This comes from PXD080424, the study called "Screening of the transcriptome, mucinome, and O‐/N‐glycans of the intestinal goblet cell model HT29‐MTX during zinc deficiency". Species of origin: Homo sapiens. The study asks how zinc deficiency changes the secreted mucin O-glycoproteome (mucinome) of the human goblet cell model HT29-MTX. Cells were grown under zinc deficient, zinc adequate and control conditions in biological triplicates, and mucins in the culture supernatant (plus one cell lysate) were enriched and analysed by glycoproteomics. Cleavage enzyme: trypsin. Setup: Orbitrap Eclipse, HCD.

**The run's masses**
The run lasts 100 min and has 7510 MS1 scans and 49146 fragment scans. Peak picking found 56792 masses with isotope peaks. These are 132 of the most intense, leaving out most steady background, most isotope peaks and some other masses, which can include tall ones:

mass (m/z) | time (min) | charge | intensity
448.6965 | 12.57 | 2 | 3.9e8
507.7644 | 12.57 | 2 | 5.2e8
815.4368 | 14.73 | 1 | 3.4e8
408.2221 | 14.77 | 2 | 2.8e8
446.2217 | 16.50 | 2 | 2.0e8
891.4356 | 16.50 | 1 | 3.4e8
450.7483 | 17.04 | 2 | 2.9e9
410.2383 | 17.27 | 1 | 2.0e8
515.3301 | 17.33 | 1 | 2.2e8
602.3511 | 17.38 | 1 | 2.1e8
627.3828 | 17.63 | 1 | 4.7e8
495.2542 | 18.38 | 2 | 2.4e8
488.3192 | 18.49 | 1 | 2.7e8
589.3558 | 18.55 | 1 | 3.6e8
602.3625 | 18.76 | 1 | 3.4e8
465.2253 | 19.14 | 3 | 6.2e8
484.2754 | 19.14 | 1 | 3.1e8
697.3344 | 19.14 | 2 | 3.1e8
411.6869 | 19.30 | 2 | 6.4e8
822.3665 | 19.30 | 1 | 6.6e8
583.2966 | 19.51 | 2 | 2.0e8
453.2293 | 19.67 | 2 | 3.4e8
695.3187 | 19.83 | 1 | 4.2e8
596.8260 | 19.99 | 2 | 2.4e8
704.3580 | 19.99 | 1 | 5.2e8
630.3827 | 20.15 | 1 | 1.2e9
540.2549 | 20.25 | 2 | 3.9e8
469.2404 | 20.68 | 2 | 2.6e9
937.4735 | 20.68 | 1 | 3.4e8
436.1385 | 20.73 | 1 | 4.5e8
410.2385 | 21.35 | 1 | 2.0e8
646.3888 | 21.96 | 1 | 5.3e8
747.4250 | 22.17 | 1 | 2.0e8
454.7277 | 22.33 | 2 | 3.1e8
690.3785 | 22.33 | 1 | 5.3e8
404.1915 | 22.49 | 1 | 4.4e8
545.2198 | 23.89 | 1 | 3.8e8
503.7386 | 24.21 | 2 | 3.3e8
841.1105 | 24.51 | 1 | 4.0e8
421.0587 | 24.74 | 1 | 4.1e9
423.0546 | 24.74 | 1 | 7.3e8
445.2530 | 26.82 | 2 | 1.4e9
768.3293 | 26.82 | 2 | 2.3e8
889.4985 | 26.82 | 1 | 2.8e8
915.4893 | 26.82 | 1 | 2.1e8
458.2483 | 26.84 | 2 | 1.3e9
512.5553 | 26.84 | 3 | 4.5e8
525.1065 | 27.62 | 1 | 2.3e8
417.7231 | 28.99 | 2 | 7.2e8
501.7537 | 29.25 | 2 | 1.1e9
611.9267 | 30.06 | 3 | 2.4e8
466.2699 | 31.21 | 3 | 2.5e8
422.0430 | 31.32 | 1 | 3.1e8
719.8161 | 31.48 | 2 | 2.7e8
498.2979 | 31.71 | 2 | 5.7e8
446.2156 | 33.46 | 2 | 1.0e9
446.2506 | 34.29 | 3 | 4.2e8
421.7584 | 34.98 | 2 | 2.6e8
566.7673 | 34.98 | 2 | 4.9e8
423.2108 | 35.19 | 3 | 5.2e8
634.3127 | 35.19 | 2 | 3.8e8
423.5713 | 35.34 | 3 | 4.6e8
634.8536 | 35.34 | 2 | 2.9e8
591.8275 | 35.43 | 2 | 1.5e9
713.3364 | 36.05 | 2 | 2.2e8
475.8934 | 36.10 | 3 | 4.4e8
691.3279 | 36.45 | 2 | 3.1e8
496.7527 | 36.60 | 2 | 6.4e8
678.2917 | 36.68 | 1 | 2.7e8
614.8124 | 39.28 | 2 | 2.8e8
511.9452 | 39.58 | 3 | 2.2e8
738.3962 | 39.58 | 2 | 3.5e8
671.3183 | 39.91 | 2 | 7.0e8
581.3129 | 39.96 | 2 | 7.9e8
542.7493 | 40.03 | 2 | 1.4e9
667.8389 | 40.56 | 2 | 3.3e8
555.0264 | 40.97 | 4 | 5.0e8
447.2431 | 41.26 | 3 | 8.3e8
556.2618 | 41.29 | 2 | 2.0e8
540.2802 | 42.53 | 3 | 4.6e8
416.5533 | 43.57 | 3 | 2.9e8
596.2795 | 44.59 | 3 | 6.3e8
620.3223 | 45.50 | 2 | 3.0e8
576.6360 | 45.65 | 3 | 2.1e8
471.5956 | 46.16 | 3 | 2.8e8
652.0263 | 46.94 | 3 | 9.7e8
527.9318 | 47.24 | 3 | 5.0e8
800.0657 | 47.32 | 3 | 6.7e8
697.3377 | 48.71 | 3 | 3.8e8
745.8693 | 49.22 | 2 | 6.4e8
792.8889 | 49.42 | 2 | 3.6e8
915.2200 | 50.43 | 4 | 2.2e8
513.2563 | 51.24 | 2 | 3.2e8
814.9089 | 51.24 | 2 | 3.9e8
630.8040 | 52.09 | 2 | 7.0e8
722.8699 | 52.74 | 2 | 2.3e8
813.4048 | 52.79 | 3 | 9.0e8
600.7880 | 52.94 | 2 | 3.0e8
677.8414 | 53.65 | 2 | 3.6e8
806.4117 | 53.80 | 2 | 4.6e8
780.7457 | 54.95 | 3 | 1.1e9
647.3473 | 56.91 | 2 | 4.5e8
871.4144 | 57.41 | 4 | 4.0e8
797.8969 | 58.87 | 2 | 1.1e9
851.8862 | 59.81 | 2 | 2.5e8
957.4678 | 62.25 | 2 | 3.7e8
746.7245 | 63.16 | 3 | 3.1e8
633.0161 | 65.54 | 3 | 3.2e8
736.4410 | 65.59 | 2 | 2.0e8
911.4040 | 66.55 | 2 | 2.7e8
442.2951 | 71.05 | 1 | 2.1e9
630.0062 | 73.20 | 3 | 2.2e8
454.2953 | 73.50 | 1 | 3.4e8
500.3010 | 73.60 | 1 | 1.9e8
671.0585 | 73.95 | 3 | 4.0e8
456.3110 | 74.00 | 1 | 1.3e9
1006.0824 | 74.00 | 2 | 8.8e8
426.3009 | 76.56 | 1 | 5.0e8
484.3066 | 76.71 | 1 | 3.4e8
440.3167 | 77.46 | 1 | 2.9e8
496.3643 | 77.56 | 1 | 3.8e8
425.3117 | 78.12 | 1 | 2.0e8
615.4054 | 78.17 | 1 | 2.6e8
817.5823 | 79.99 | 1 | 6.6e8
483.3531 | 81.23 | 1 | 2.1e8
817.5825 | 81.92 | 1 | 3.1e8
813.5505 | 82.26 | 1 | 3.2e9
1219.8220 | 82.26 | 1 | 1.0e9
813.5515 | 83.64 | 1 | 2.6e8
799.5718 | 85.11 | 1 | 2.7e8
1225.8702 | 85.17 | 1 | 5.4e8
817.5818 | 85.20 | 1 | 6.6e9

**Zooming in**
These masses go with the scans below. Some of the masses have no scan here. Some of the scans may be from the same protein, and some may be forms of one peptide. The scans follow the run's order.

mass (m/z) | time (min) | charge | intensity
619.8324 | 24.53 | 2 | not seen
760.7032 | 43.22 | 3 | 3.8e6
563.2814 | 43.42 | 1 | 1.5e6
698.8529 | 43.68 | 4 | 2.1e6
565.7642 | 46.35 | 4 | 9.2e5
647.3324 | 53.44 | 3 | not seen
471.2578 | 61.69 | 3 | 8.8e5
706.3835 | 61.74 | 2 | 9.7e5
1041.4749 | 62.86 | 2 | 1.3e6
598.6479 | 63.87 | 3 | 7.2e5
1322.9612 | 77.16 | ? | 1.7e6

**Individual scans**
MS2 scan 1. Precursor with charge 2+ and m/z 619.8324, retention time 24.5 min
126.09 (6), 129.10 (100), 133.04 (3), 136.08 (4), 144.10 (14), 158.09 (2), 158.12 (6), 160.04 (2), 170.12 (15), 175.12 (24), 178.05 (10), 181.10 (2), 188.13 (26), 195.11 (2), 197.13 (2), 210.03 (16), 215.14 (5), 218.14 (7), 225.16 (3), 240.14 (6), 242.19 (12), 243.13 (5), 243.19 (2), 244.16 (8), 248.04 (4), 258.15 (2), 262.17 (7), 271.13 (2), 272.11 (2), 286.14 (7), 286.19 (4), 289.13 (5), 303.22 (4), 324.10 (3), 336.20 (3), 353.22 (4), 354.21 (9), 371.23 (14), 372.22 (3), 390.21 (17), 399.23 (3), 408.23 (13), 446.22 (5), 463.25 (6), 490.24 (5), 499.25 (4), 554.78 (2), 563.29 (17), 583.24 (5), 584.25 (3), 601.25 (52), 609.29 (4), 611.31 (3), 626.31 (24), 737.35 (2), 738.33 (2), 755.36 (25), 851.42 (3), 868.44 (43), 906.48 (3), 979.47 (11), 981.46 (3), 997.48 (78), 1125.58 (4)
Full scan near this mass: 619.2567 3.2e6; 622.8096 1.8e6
Fragment assignments:
| m/z | ion |
|---|---|
| 175.12 | y1 +R |
| 303.22 | y2 +K |
| 463.25 | y3 +C[+57.0215] |
| 626.31 | y4 +Y |
| 755.36 | y5 +E |
| 868.44 | y6 +L |
| 997.48 | y7 +E |
| 499.25 | y7^2+ |
| 1125.58 | y8 +K |
| 563.29 | y8^2+ |
| 242.19 | b2 +LK |
| 371.23 | b3 +E |
| 158.09 | y1-NH3 |
| 446.22 | y3-NH3 |
| 609.29 | y4-NH3 |
| 738.33 | y5-NH3 |
| 851.42 | y6-NH3 |
| 979.47 | y7-H2O |
| 490.24 | y7-H2O^2+ |
| 554.78 | y8-NH3^2+ |
| 225.16 | b2-NH3 |
| 353.22 | b3-H2O |
| 215.14 | EL-CO internal |
| 240.14 | KE-H2O internal |
| 243.13 | EL internal |
| 258.15 | KE internal |
| 289.13 | C[+57.0215]K internal |
| 324.10 | YC[+57.0215] internal |
| 133.04 | C(cam) immonium |
| 136.08 | Y immonium |
Candidate: LKELEYC[+57.0215]KR, confident

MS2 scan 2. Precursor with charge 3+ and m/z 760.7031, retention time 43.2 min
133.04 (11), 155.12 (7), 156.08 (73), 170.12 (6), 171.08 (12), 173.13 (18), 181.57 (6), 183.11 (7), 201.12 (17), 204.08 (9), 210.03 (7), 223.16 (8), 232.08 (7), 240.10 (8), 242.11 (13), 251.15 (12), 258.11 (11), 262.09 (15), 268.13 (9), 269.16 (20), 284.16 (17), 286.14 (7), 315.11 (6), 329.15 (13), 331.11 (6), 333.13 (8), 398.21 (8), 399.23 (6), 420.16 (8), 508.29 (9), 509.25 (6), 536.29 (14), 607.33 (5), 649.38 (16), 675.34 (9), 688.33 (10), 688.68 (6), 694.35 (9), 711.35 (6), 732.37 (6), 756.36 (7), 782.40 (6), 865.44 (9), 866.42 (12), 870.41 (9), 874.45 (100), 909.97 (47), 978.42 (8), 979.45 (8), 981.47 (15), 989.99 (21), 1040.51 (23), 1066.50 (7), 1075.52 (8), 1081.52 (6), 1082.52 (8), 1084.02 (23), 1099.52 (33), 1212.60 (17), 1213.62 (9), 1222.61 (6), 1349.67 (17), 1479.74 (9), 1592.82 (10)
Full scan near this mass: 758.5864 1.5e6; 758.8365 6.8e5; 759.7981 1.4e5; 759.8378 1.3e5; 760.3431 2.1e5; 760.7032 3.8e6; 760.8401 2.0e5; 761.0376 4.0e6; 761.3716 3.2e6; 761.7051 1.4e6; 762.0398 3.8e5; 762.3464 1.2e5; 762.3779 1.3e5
Fragment assignments:
| m/z | ion |
|---|---|
| 156.08 | y1 +H |
| 269.16 | y2 +L |
| 398.21 | y3 +E |
| 756.36 | y6 +TEQ |
| 870.41 | y7 +N |
| 1099.52 | y9 +TQ |
| 1212.60 | y10 +I |
| 1349.67 | y11 +H |
| 675.34 | y11^2+ |
| 782.40 | y13^2+ +TL |
| 874.45 | y15^2+ +PS |
| 909.97 | y16^2+ +A |
| 989.99 | y17^2+ +C[+57.0215] |
| 1040.51 | y18^2+ +T |
| 1084.02 | y19^2+ +S |
| 201.12 | b2 +IS |
| 251.15 | y2-H2O |
| 1081.52 | y9-H2O |
| 865.44 | y15-H2O^2+ |
| 981.47 | y17-NH3^2+ |
| 1075.52 | y19-NH3^2+ |
| 183.11 | b2-H2O |
| 284.16 | b3-H2O |
| 173.13 | a2 |
| 240.10 | EQ-H2O internal |
| 258.11 | EQ internal |
| 262.09 | TC[+57.0215] internal |
| 268.13 | PST-H2O internal |
| 286.14 | PST internal |
| 315.11 | TC[+57.0215]A-H2O internal |
| 333.13 | TC[+57.0215]A internal |
| 420.16 | STC[+57.0215]A internal |
| 536.29 | PSTLH internal |
| 649.38 | PSTLHI internal |
| 1082.52 | y9-H2O iso1 |
Candidate: ISTC[+57.0215]APSTLHITQNTEQELH, confident

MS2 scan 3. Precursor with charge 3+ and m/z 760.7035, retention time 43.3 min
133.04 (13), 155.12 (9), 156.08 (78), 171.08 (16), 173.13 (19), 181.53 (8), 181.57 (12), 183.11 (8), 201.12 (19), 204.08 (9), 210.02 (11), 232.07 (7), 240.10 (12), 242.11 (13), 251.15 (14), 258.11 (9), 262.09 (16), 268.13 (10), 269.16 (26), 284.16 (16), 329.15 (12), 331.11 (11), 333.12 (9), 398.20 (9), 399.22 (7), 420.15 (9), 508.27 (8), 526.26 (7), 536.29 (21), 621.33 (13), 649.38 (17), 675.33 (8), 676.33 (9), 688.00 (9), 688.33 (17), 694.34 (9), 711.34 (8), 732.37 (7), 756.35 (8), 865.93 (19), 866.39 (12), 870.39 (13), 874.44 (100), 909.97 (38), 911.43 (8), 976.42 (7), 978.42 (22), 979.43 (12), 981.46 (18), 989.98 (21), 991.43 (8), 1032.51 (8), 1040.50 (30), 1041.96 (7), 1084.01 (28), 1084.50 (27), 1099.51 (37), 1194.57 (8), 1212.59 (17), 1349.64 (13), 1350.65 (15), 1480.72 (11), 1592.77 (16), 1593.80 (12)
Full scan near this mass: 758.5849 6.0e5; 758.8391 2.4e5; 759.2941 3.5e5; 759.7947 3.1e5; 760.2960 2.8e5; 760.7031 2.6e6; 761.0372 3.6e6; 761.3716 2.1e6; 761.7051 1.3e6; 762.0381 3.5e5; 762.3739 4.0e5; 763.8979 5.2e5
Same precursor as scan 2 and at about the same time. The peaks in common include that scan's y9, y10, y11^2+, y15^2+, y16^2+, y17^2+, y18^2+ and y19^2+.
Fragment assignments:
| m/z | ion |
|---|---|
| 156.08 | y1 +H |
| 269.16 | y2 +L |
| 398.20 | y3 +E |
| 526.26 | y4 +Q |
| 756.35 | y6 +TE |
| 870.39 | y7 +N |
| 1099.51 | y9 +TQ |
| 1212.59 | y10 +I |
| 1349.64 | y11 +H |
| 675.33 | y11^2+ |
| 874.44 | y15^2+ |
| 909.97 | y16^2+ +A |
| 989.98 | y17^2+ +C[+57.0215] |
| 1040.50 | y18^2+ +T |
| 1084.01 | y19^2+ +S |
| 201.12 | b2 +IS |
| 251.15 | y2-H2O |
| 1194.57 | y10-H2O |
| 865.93 | y15-NH3^2+ |
| 981.46 | y17-NH3^2+ |
| 183.11 | b2-H2O |
| 284.16 | b3-H2O |
| 173.13 | a2 |
| 204.08 | C[+57.0215]A-CO internal |
| 232.07 | C[+57.0215]A internal |
| 240.10 | EQ-H2O internal |
| 258.11 | EQ internal |
| 262.09 | TC[+57.0215] internal |
| 333.12 | TC[+57.0215]A internal |
| 420.15 | STC[+57.0215]A internal |
| 536.29 | PSTLH internal |
| 133.04 | C(cam) immonium |
| 1350.65 | y11 iso1 |
Candidate: ISTC[+57.0215]APSTLHITQNTEQELH, confident

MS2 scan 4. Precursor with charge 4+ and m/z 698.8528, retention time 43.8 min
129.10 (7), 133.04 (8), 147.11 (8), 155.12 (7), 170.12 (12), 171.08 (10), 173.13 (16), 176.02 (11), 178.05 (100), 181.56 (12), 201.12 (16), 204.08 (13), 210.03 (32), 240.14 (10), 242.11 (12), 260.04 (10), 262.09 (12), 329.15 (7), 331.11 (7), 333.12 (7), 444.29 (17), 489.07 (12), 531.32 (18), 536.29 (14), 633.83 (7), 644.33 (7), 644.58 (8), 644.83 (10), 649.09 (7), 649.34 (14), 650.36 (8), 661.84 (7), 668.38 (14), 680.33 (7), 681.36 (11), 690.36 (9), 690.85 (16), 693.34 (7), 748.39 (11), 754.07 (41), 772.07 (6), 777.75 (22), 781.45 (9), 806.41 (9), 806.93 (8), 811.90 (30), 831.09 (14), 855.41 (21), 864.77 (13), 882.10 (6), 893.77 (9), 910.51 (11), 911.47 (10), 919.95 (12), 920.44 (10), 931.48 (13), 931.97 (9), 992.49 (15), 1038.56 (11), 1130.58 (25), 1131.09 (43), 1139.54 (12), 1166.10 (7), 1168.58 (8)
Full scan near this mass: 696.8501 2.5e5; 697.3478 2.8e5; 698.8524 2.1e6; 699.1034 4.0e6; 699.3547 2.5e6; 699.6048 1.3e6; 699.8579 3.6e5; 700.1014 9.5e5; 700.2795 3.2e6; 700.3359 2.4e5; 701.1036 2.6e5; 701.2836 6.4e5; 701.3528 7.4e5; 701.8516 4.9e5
Against scan 3, the neutral mass is about 512.29 Da heavier. Shared peaks include scan 3's b2. Shifted by that mass, divided by the ion's charge: scan 3's y1 to 668.38 (y6 here), y2 to 781.45 (y7 here), y3 to 910.51 (y8 here), y4 to 1038.56 (y9 here), y11^2+ to 931.48 (y16^2+ here).
Fragment assignments:
| m/z | ion |
|---|---|
| 147.11 | y1 +K |
| 444.29 | y4 +PTV |
| 531.32 | y5 +S |
| 668.38 | y6 +H |
| 781.45 | y7 +L |
| 910.51 | y8 +E |
| 1038.56 | y9 +Q |
| 806.41 | y14^2+ |
| 931.48 | y16^2+ +HI |
| 1130.58 | y20^2+ |
| 754.07 | y20^3+ |
| 1166.10 | y21^2+ +A |
| 777.75 | y21^3+ |
| 831.09 | y22^3+ +C[+57.0215] |
| 864.77 | y23^3+ +T |
| 893.77 | y24^3+ +S |
| 201.12 | b2 +IS |
| 129.10 | y1-H2O |
| 650.36 | y6-H2O |
| 173.13 | a2 |
| 333.12 | TC[+57.0215]A internal |
| 536.29 | PSTLH internal |
| 133.04 | C(cam) immonium |
| 1131.09 | y20^2+ iso1 |
Candidate: ISTC[+57.0215]APSTLHITQNTEQELHSPTVK, confident

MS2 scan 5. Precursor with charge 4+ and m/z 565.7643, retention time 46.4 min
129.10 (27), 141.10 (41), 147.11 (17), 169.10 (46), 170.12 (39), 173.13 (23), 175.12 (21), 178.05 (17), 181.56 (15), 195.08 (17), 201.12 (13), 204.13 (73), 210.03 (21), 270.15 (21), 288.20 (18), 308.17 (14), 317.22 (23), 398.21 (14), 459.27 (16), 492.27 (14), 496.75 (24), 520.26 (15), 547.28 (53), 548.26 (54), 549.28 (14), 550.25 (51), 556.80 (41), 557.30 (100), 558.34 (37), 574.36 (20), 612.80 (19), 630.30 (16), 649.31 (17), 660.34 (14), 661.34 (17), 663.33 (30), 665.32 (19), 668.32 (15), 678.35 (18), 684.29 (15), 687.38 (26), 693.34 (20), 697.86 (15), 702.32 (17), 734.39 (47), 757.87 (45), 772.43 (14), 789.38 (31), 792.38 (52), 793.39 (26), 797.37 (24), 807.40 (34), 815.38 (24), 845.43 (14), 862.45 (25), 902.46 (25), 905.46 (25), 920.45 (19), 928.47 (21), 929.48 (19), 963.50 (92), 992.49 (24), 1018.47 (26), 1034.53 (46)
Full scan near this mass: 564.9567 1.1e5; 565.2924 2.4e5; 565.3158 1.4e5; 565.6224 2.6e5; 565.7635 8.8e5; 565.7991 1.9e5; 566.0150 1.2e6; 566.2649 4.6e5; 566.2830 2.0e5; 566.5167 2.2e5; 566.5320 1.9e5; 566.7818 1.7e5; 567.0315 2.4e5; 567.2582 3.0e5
Fragment assignments:
| m/z | ion |
|---|---|
| 175.12 | y1 +R |
| 549.28 | y4 +DKM |
| 663.33 | y5 +N |
| 792.38 | y6 +E |
| 905.46 | y7 +L |
| 992.49 | y8 +S |
| 496.75 | y8^2+ |
| 547.28 | y9^2+ +T |
| 612.80 | y10^2+ +M |
| 630.30 | y16^3+ |
| 807.40 | b7 |
| 661.34 | b6-H2O |
| 789.38 | b7-H2O |
| 1018.47 | b9-H2O |
Candidate: EELGHLQNDMTSLENDKMR, confident

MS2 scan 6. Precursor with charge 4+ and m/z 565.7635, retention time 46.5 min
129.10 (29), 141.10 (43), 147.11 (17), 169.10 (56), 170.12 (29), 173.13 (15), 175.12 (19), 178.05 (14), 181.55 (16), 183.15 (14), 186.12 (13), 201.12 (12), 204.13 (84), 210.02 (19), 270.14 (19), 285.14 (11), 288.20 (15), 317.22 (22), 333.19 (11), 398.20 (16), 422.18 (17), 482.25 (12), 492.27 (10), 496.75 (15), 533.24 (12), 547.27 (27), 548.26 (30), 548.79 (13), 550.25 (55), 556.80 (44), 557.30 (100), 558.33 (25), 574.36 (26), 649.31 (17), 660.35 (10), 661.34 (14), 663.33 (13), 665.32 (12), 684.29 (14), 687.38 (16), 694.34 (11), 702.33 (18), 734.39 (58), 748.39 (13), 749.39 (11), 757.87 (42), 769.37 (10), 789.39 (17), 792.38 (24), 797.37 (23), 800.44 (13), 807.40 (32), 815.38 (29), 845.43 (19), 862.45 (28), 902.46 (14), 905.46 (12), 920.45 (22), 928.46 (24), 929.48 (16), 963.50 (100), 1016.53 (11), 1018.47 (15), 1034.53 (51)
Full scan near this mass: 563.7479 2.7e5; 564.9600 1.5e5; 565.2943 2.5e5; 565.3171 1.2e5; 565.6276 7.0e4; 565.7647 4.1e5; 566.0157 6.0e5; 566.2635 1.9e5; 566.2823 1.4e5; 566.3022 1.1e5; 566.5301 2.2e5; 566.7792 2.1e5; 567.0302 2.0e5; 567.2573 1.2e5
Same precursor as scan 5 and at about the same time. The peaks in common include that scan's b7, y1, y5, y6, y7, y8^2+ and y9^2+.
Fragment assignments:
| m/z | ion |
|---|---|
| 175.12 | y1 +R |
| 663.33 | y5 |
| 792.38 | y6 +E |
| 905.46 | y7 +L |
| 496.75 | y8^2+ +S |
| 547.27 | y9^2+ +T |
| 807.40 | b7 |
| 661.34 | b6-H2O |
| 789.39 | b7-H2O |
| 1018.47 | b9-H2O |
Candidate: EELGHLQNDMTSLENDKMR, fairly confident

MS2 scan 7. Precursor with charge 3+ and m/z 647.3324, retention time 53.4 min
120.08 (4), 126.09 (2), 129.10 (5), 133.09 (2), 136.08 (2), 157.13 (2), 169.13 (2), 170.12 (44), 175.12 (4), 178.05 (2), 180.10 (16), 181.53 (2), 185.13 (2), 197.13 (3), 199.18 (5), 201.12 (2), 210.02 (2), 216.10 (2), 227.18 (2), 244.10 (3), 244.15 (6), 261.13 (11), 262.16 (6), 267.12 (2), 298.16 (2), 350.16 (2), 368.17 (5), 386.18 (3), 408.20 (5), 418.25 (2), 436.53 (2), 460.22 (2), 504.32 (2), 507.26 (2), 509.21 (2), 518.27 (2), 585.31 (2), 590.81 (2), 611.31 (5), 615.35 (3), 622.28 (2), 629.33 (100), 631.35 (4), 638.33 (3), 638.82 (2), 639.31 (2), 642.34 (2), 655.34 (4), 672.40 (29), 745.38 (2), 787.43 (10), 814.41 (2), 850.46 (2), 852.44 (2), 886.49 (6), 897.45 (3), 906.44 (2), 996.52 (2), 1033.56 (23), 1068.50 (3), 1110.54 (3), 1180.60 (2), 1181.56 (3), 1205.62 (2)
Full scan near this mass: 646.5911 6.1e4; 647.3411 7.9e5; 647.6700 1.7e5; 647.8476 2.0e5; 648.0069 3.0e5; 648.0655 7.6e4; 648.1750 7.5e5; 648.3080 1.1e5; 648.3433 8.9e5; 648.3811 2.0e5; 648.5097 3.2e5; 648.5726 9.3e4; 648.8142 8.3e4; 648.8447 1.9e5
Fragment assignments:
| m/z | ion |
|---|---|
| 175.12 | y1 +R |
| 1205.62 | y9 |
| 906.44 | y14^2+ |
| 897.45 | y14-H2O^2+ |
| 136.08 | Y immonium |
Candidate: KNTDLYHC[+57.0215]LLEHLQR, tentative

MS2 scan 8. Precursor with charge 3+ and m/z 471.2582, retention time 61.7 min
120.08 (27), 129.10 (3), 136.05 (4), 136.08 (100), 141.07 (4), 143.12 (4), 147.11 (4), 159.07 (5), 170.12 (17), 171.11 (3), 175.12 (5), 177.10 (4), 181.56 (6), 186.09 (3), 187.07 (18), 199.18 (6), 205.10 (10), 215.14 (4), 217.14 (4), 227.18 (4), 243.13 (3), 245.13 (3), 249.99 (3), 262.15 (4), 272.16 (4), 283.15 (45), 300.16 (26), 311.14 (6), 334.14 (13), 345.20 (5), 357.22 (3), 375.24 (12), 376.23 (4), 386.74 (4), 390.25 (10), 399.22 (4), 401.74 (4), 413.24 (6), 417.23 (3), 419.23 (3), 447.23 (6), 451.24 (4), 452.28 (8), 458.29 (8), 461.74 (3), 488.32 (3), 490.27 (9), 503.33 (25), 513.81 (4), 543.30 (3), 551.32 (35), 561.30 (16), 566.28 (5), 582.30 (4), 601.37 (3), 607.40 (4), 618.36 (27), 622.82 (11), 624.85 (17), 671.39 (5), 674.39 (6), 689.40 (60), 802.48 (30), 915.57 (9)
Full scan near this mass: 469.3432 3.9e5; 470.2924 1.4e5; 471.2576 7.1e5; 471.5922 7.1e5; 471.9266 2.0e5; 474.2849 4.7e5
Fragment assignments:
| m/z | ion |
|---|---|
| 147.11 | y1 +K |
| 390.25 | y3 +SR |
| 503.33 | y4 +L |
| 618.36 | y5 +D |
| 689.40 | y6 +A |
| 345.20 | y6^2+ |
| 802.48 | y7 +L |
| 401.74 | y7^2+ |
| 915.57 | y8 +L |
| 458.29 | y8^2+ |
| 551.32 | y10^2+ +GE |
| 624.85 | y11^2+ +F |
| 311.14 | b2 +YF |
| 129.10 | y1-H2O |
| 671.39 | y6-H2O |
| 513.81 | y9-H2O^2+ |
| 283.15 | a2 |
| 187.07 | GE internal |
| 199.18 | LL-CO internal |
| 205.10 | FG internal |
| 215.14 | EL-CO internal |
| 227.18 | LL internal |
| 243.13 | EL internal |
| 300.16 | GEL internal |
| 334.14 | FGE internal |
| 413.24 | GELL internal |
| 447.23 | FGEL internal |
| 120.08 | F immonium |
| 136.08 | Y immonium |
Candidate: YFGELLADLSRK, confident

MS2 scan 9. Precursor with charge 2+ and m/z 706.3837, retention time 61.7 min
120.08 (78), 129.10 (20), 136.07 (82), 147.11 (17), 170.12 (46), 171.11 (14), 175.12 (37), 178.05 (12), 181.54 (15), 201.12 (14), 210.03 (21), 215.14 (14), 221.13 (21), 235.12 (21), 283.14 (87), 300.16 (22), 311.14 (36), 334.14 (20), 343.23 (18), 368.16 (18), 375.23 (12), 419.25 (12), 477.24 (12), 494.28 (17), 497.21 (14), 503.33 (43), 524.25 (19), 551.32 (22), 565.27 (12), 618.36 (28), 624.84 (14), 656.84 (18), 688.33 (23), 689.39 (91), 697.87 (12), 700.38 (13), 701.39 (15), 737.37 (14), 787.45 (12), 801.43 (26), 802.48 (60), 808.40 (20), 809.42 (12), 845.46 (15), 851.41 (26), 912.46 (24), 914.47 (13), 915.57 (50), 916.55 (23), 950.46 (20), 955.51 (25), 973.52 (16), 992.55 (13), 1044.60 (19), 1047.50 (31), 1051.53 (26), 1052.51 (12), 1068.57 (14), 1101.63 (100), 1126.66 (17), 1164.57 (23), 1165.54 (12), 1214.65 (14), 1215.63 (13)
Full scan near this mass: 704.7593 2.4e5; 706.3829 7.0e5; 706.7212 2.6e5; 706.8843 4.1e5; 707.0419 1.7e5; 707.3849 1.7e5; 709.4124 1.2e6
The same neutral mass as scan 8, in a different charge state and at about the same time. The peaks in common include that scan's b2, y1, y4, y5, y6, y7, y8 and y10^2+.
Fragment assignments:
| m/z | ion |
|---|---|
| 147.11 | y1 +K |
| 503.33 | y4 +LSR |
| 618.36 | y5 +D |
| 689.39 | y6 +A |
| 802.48 | y7 +L |
| 915.57 | y8 +L |
| 1044.60 | y9 +E |
| 1101.63 | y10 +G |
| 551.32 | y10^2+ |
| 311.14 | b2 +YF |
| 368.16 | b3 +G |
| 497.21 | b4 +E |
| 129.10 | y1-H2O |
| 283.14 | a2 |
| 697.87 | prec-NH3^2+ |
| 201.12 | LS internal |
| 300.16 | GEL internal |
| 334.14 | FGE internal |
| 120.08 | F immonium |
| 136.07 | Y immonium |
Candidate: YFGELLADLSRK, confident

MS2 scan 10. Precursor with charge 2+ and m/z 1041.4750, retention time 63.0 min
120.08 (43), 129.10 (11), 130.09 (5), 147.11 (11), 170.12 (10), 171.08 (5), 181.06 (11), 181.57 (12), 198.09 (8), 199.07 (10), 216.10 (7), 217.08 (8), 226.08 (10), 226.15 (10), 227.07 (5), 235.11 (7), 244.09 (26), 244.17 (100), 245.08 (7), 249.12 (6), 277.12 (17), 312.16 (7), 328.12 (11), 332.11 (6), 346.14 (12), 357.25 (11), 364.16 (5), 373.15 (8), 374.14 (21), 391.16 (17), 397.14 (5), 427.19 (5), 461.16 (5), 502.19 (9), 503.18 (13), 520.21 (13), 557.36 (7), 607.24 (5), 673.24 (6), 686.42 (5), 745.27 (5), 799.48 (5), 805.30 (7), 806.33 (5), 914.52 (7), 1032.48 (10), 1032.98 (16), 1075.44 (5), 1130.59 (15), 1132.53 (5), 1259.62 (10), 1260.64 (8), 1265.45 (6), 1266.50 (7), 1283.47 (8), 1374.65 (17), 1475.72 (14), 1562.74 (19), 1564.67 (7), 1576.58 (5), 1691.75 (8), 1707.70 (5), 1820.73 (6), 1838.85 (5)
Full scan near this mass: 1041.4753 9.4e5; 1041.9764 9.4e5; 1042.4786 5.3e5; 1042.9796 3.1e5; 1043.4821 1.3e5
Fragment assignments:
| m/z | ion |
|---|---|
| 147.11 | y1 +K |
| 244.17 | y2 +P |
| 357.25 | y3 +I |
| 557.36 | y5 +SL |
| 686.42 | y6 +E |
| 799.48 | y7 +I |
| 914.52 | y8 +D |
| 1130.59 | y10 +SE |
| 1259.62 | y11 +E |
| 1374.65 | y12 +D |
| 1475.72 | y13 +T |
| 1562.74 | y14 +S |
| 1838.85 | y16 +FE |
| 244.09 | b2 +QD |
| 391.16 | b3 +F |
| 520.21 | b4 +E |
| 607.24 | b5 +S |
| 1283.47 | b11 |
| 129.10 | y1-H2O |
| 130.09 | y1-NH3 |
| 226.15 | y2-H2O |
| 226.08 | b2-H2O |
| 227.07 | b2-NH3 |
| 373.15 | b3-H2O |
| 374.14 | b3-NH3 |
| 502.19 | b4-H2O |
| 503.18 | b4-NH3 |
| 805.30 | b7-H2O |
| 1265.45 | b11-H2O |
| 1707.70 | b15-H2O |
| 216.10 | a2 |
| 1032.48 | prec-H2O^2+ |
| 1032.98 | prec-NH3^2+ |
| 199.07 | ES-H2O internal |
| 217.08 | ES internal |
| 249.12 | FE-CO internal |
| 277.12 | FE internal |
| 120.08 | F immonium |
Candidate: QDFESTDESEDIESLIPK, confident

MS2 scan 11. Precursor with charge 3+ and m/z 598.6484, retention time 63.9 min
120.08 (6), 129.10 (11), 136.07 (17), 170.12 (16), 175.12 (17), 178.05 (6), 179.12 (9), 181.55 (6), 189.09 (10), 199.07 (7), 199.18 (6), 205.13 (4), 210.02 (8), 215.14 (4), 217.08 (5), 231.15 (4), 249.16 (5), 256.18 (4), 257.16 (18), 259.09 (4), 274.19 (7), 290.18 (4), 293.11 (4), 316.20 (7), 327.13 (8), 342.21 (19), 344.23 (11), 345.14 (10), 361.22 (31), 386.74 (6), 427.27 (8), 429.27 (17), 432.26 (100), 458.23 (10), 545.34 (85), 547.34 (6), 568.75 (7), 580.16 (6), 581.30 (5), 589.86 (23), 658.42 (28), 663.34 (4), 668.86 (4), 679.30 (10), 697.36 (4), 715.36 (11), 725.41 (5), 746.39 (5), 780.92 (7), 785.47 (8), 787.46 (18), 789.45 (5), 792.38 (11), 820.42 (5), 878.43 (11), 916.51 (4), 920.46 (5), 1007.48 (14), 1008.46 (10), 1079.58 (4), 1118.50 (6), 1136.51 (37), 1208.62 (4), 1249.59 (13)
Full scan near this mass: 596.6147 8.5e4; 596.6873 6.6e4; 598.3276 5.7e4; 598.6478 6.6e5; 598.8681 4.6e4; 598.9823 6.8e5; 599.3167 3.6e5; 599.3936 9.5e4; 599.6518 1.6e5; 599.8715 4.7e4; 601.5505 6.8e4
Fragment assignments:
| m/z | ion |
|---|---|
| 175.12 | y1 +R |
| 274.19 | y2 +V |
| 361.22 | y3 +S |
| 432.26 | y4 +A |
| 545.34 | y5 +L |
| 658.42 | y6 +L |
| 787.46 | y7 +E |
| 916.51 | y8 +E |
| 1079.58 | y9 +Y |
| 1208.62 | y10 +E |
| 668.86 | y11^2+ +K |
| 725.41 | y12^2+ +L |
| 217.08 | b2 +DT |
| 345.14 | b3 +Q |
| 458.23 | b4 +L |
| 715.36 | b6 +KE |
| 878.43 | b7 +Y |
| 1007.48 | b8 +E |
| 1136.51 | b9 +E |
| 568.75 | b9^2+ |
| 1249.59 | b10 +L |
| 256.18 | y2-H2O |
| 257.16 | y2-NH3 |
| 780.92 | y13-NH3^2+ |
| 199.07 | b2-H2O |
| 327.13 | b3-H2O |
| 697.36 | b6-H2O |
| 1118.50 | b9-H2O |
| 189.09 | a2 |
| 259.09 | EE internal |
| 293.11 | EY internal |
| 136.07 | Y immonium |
Candidate: DTQLKEYEELLASVR, confident

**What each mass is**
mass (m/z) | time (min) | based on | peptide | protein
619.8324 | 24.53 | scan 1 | LKELEYC[+57.0215]KR | POF1B
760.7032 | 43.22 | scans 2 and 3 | ISTC[+57.0215]APSTLHITQNTEQELH | POF1B
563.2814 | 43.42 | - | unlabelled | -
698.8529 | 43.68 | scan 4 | ISTC[+57.0215]APSTLHITQNTEQELHSPTVK | POF1B
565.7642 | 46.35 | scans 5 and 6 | EELGHLQNDMTSLENDKMR | POF1B
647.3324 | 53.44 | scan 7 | KNTDLYHC[+57.0215]LLEHLQR (uncertain) | POF1B, if the peptide is right
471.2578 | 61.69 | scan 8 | YFGELLADLSRK | POF1B
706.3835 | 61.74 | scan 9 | YFGELLADLSRK | POF1B
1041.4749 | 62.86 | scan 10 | QDFESTDESEDIESLIPK | POF1B
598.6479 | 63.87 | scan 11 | DTQLKEYEELLASVR | POF1B
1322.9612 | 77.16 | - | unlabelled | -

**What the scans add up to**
- Scans 1, 2, 3, 4, 5, 6, 8, 9, 10 and 11: 7 peptides of Protein POF1B (POF1B, Q8WVV4). These scans cover residues 103-127, 256-267, 287-304, 340-358, 367-381 and 419-427 of its 589 residues. Scan 7 may belong here too.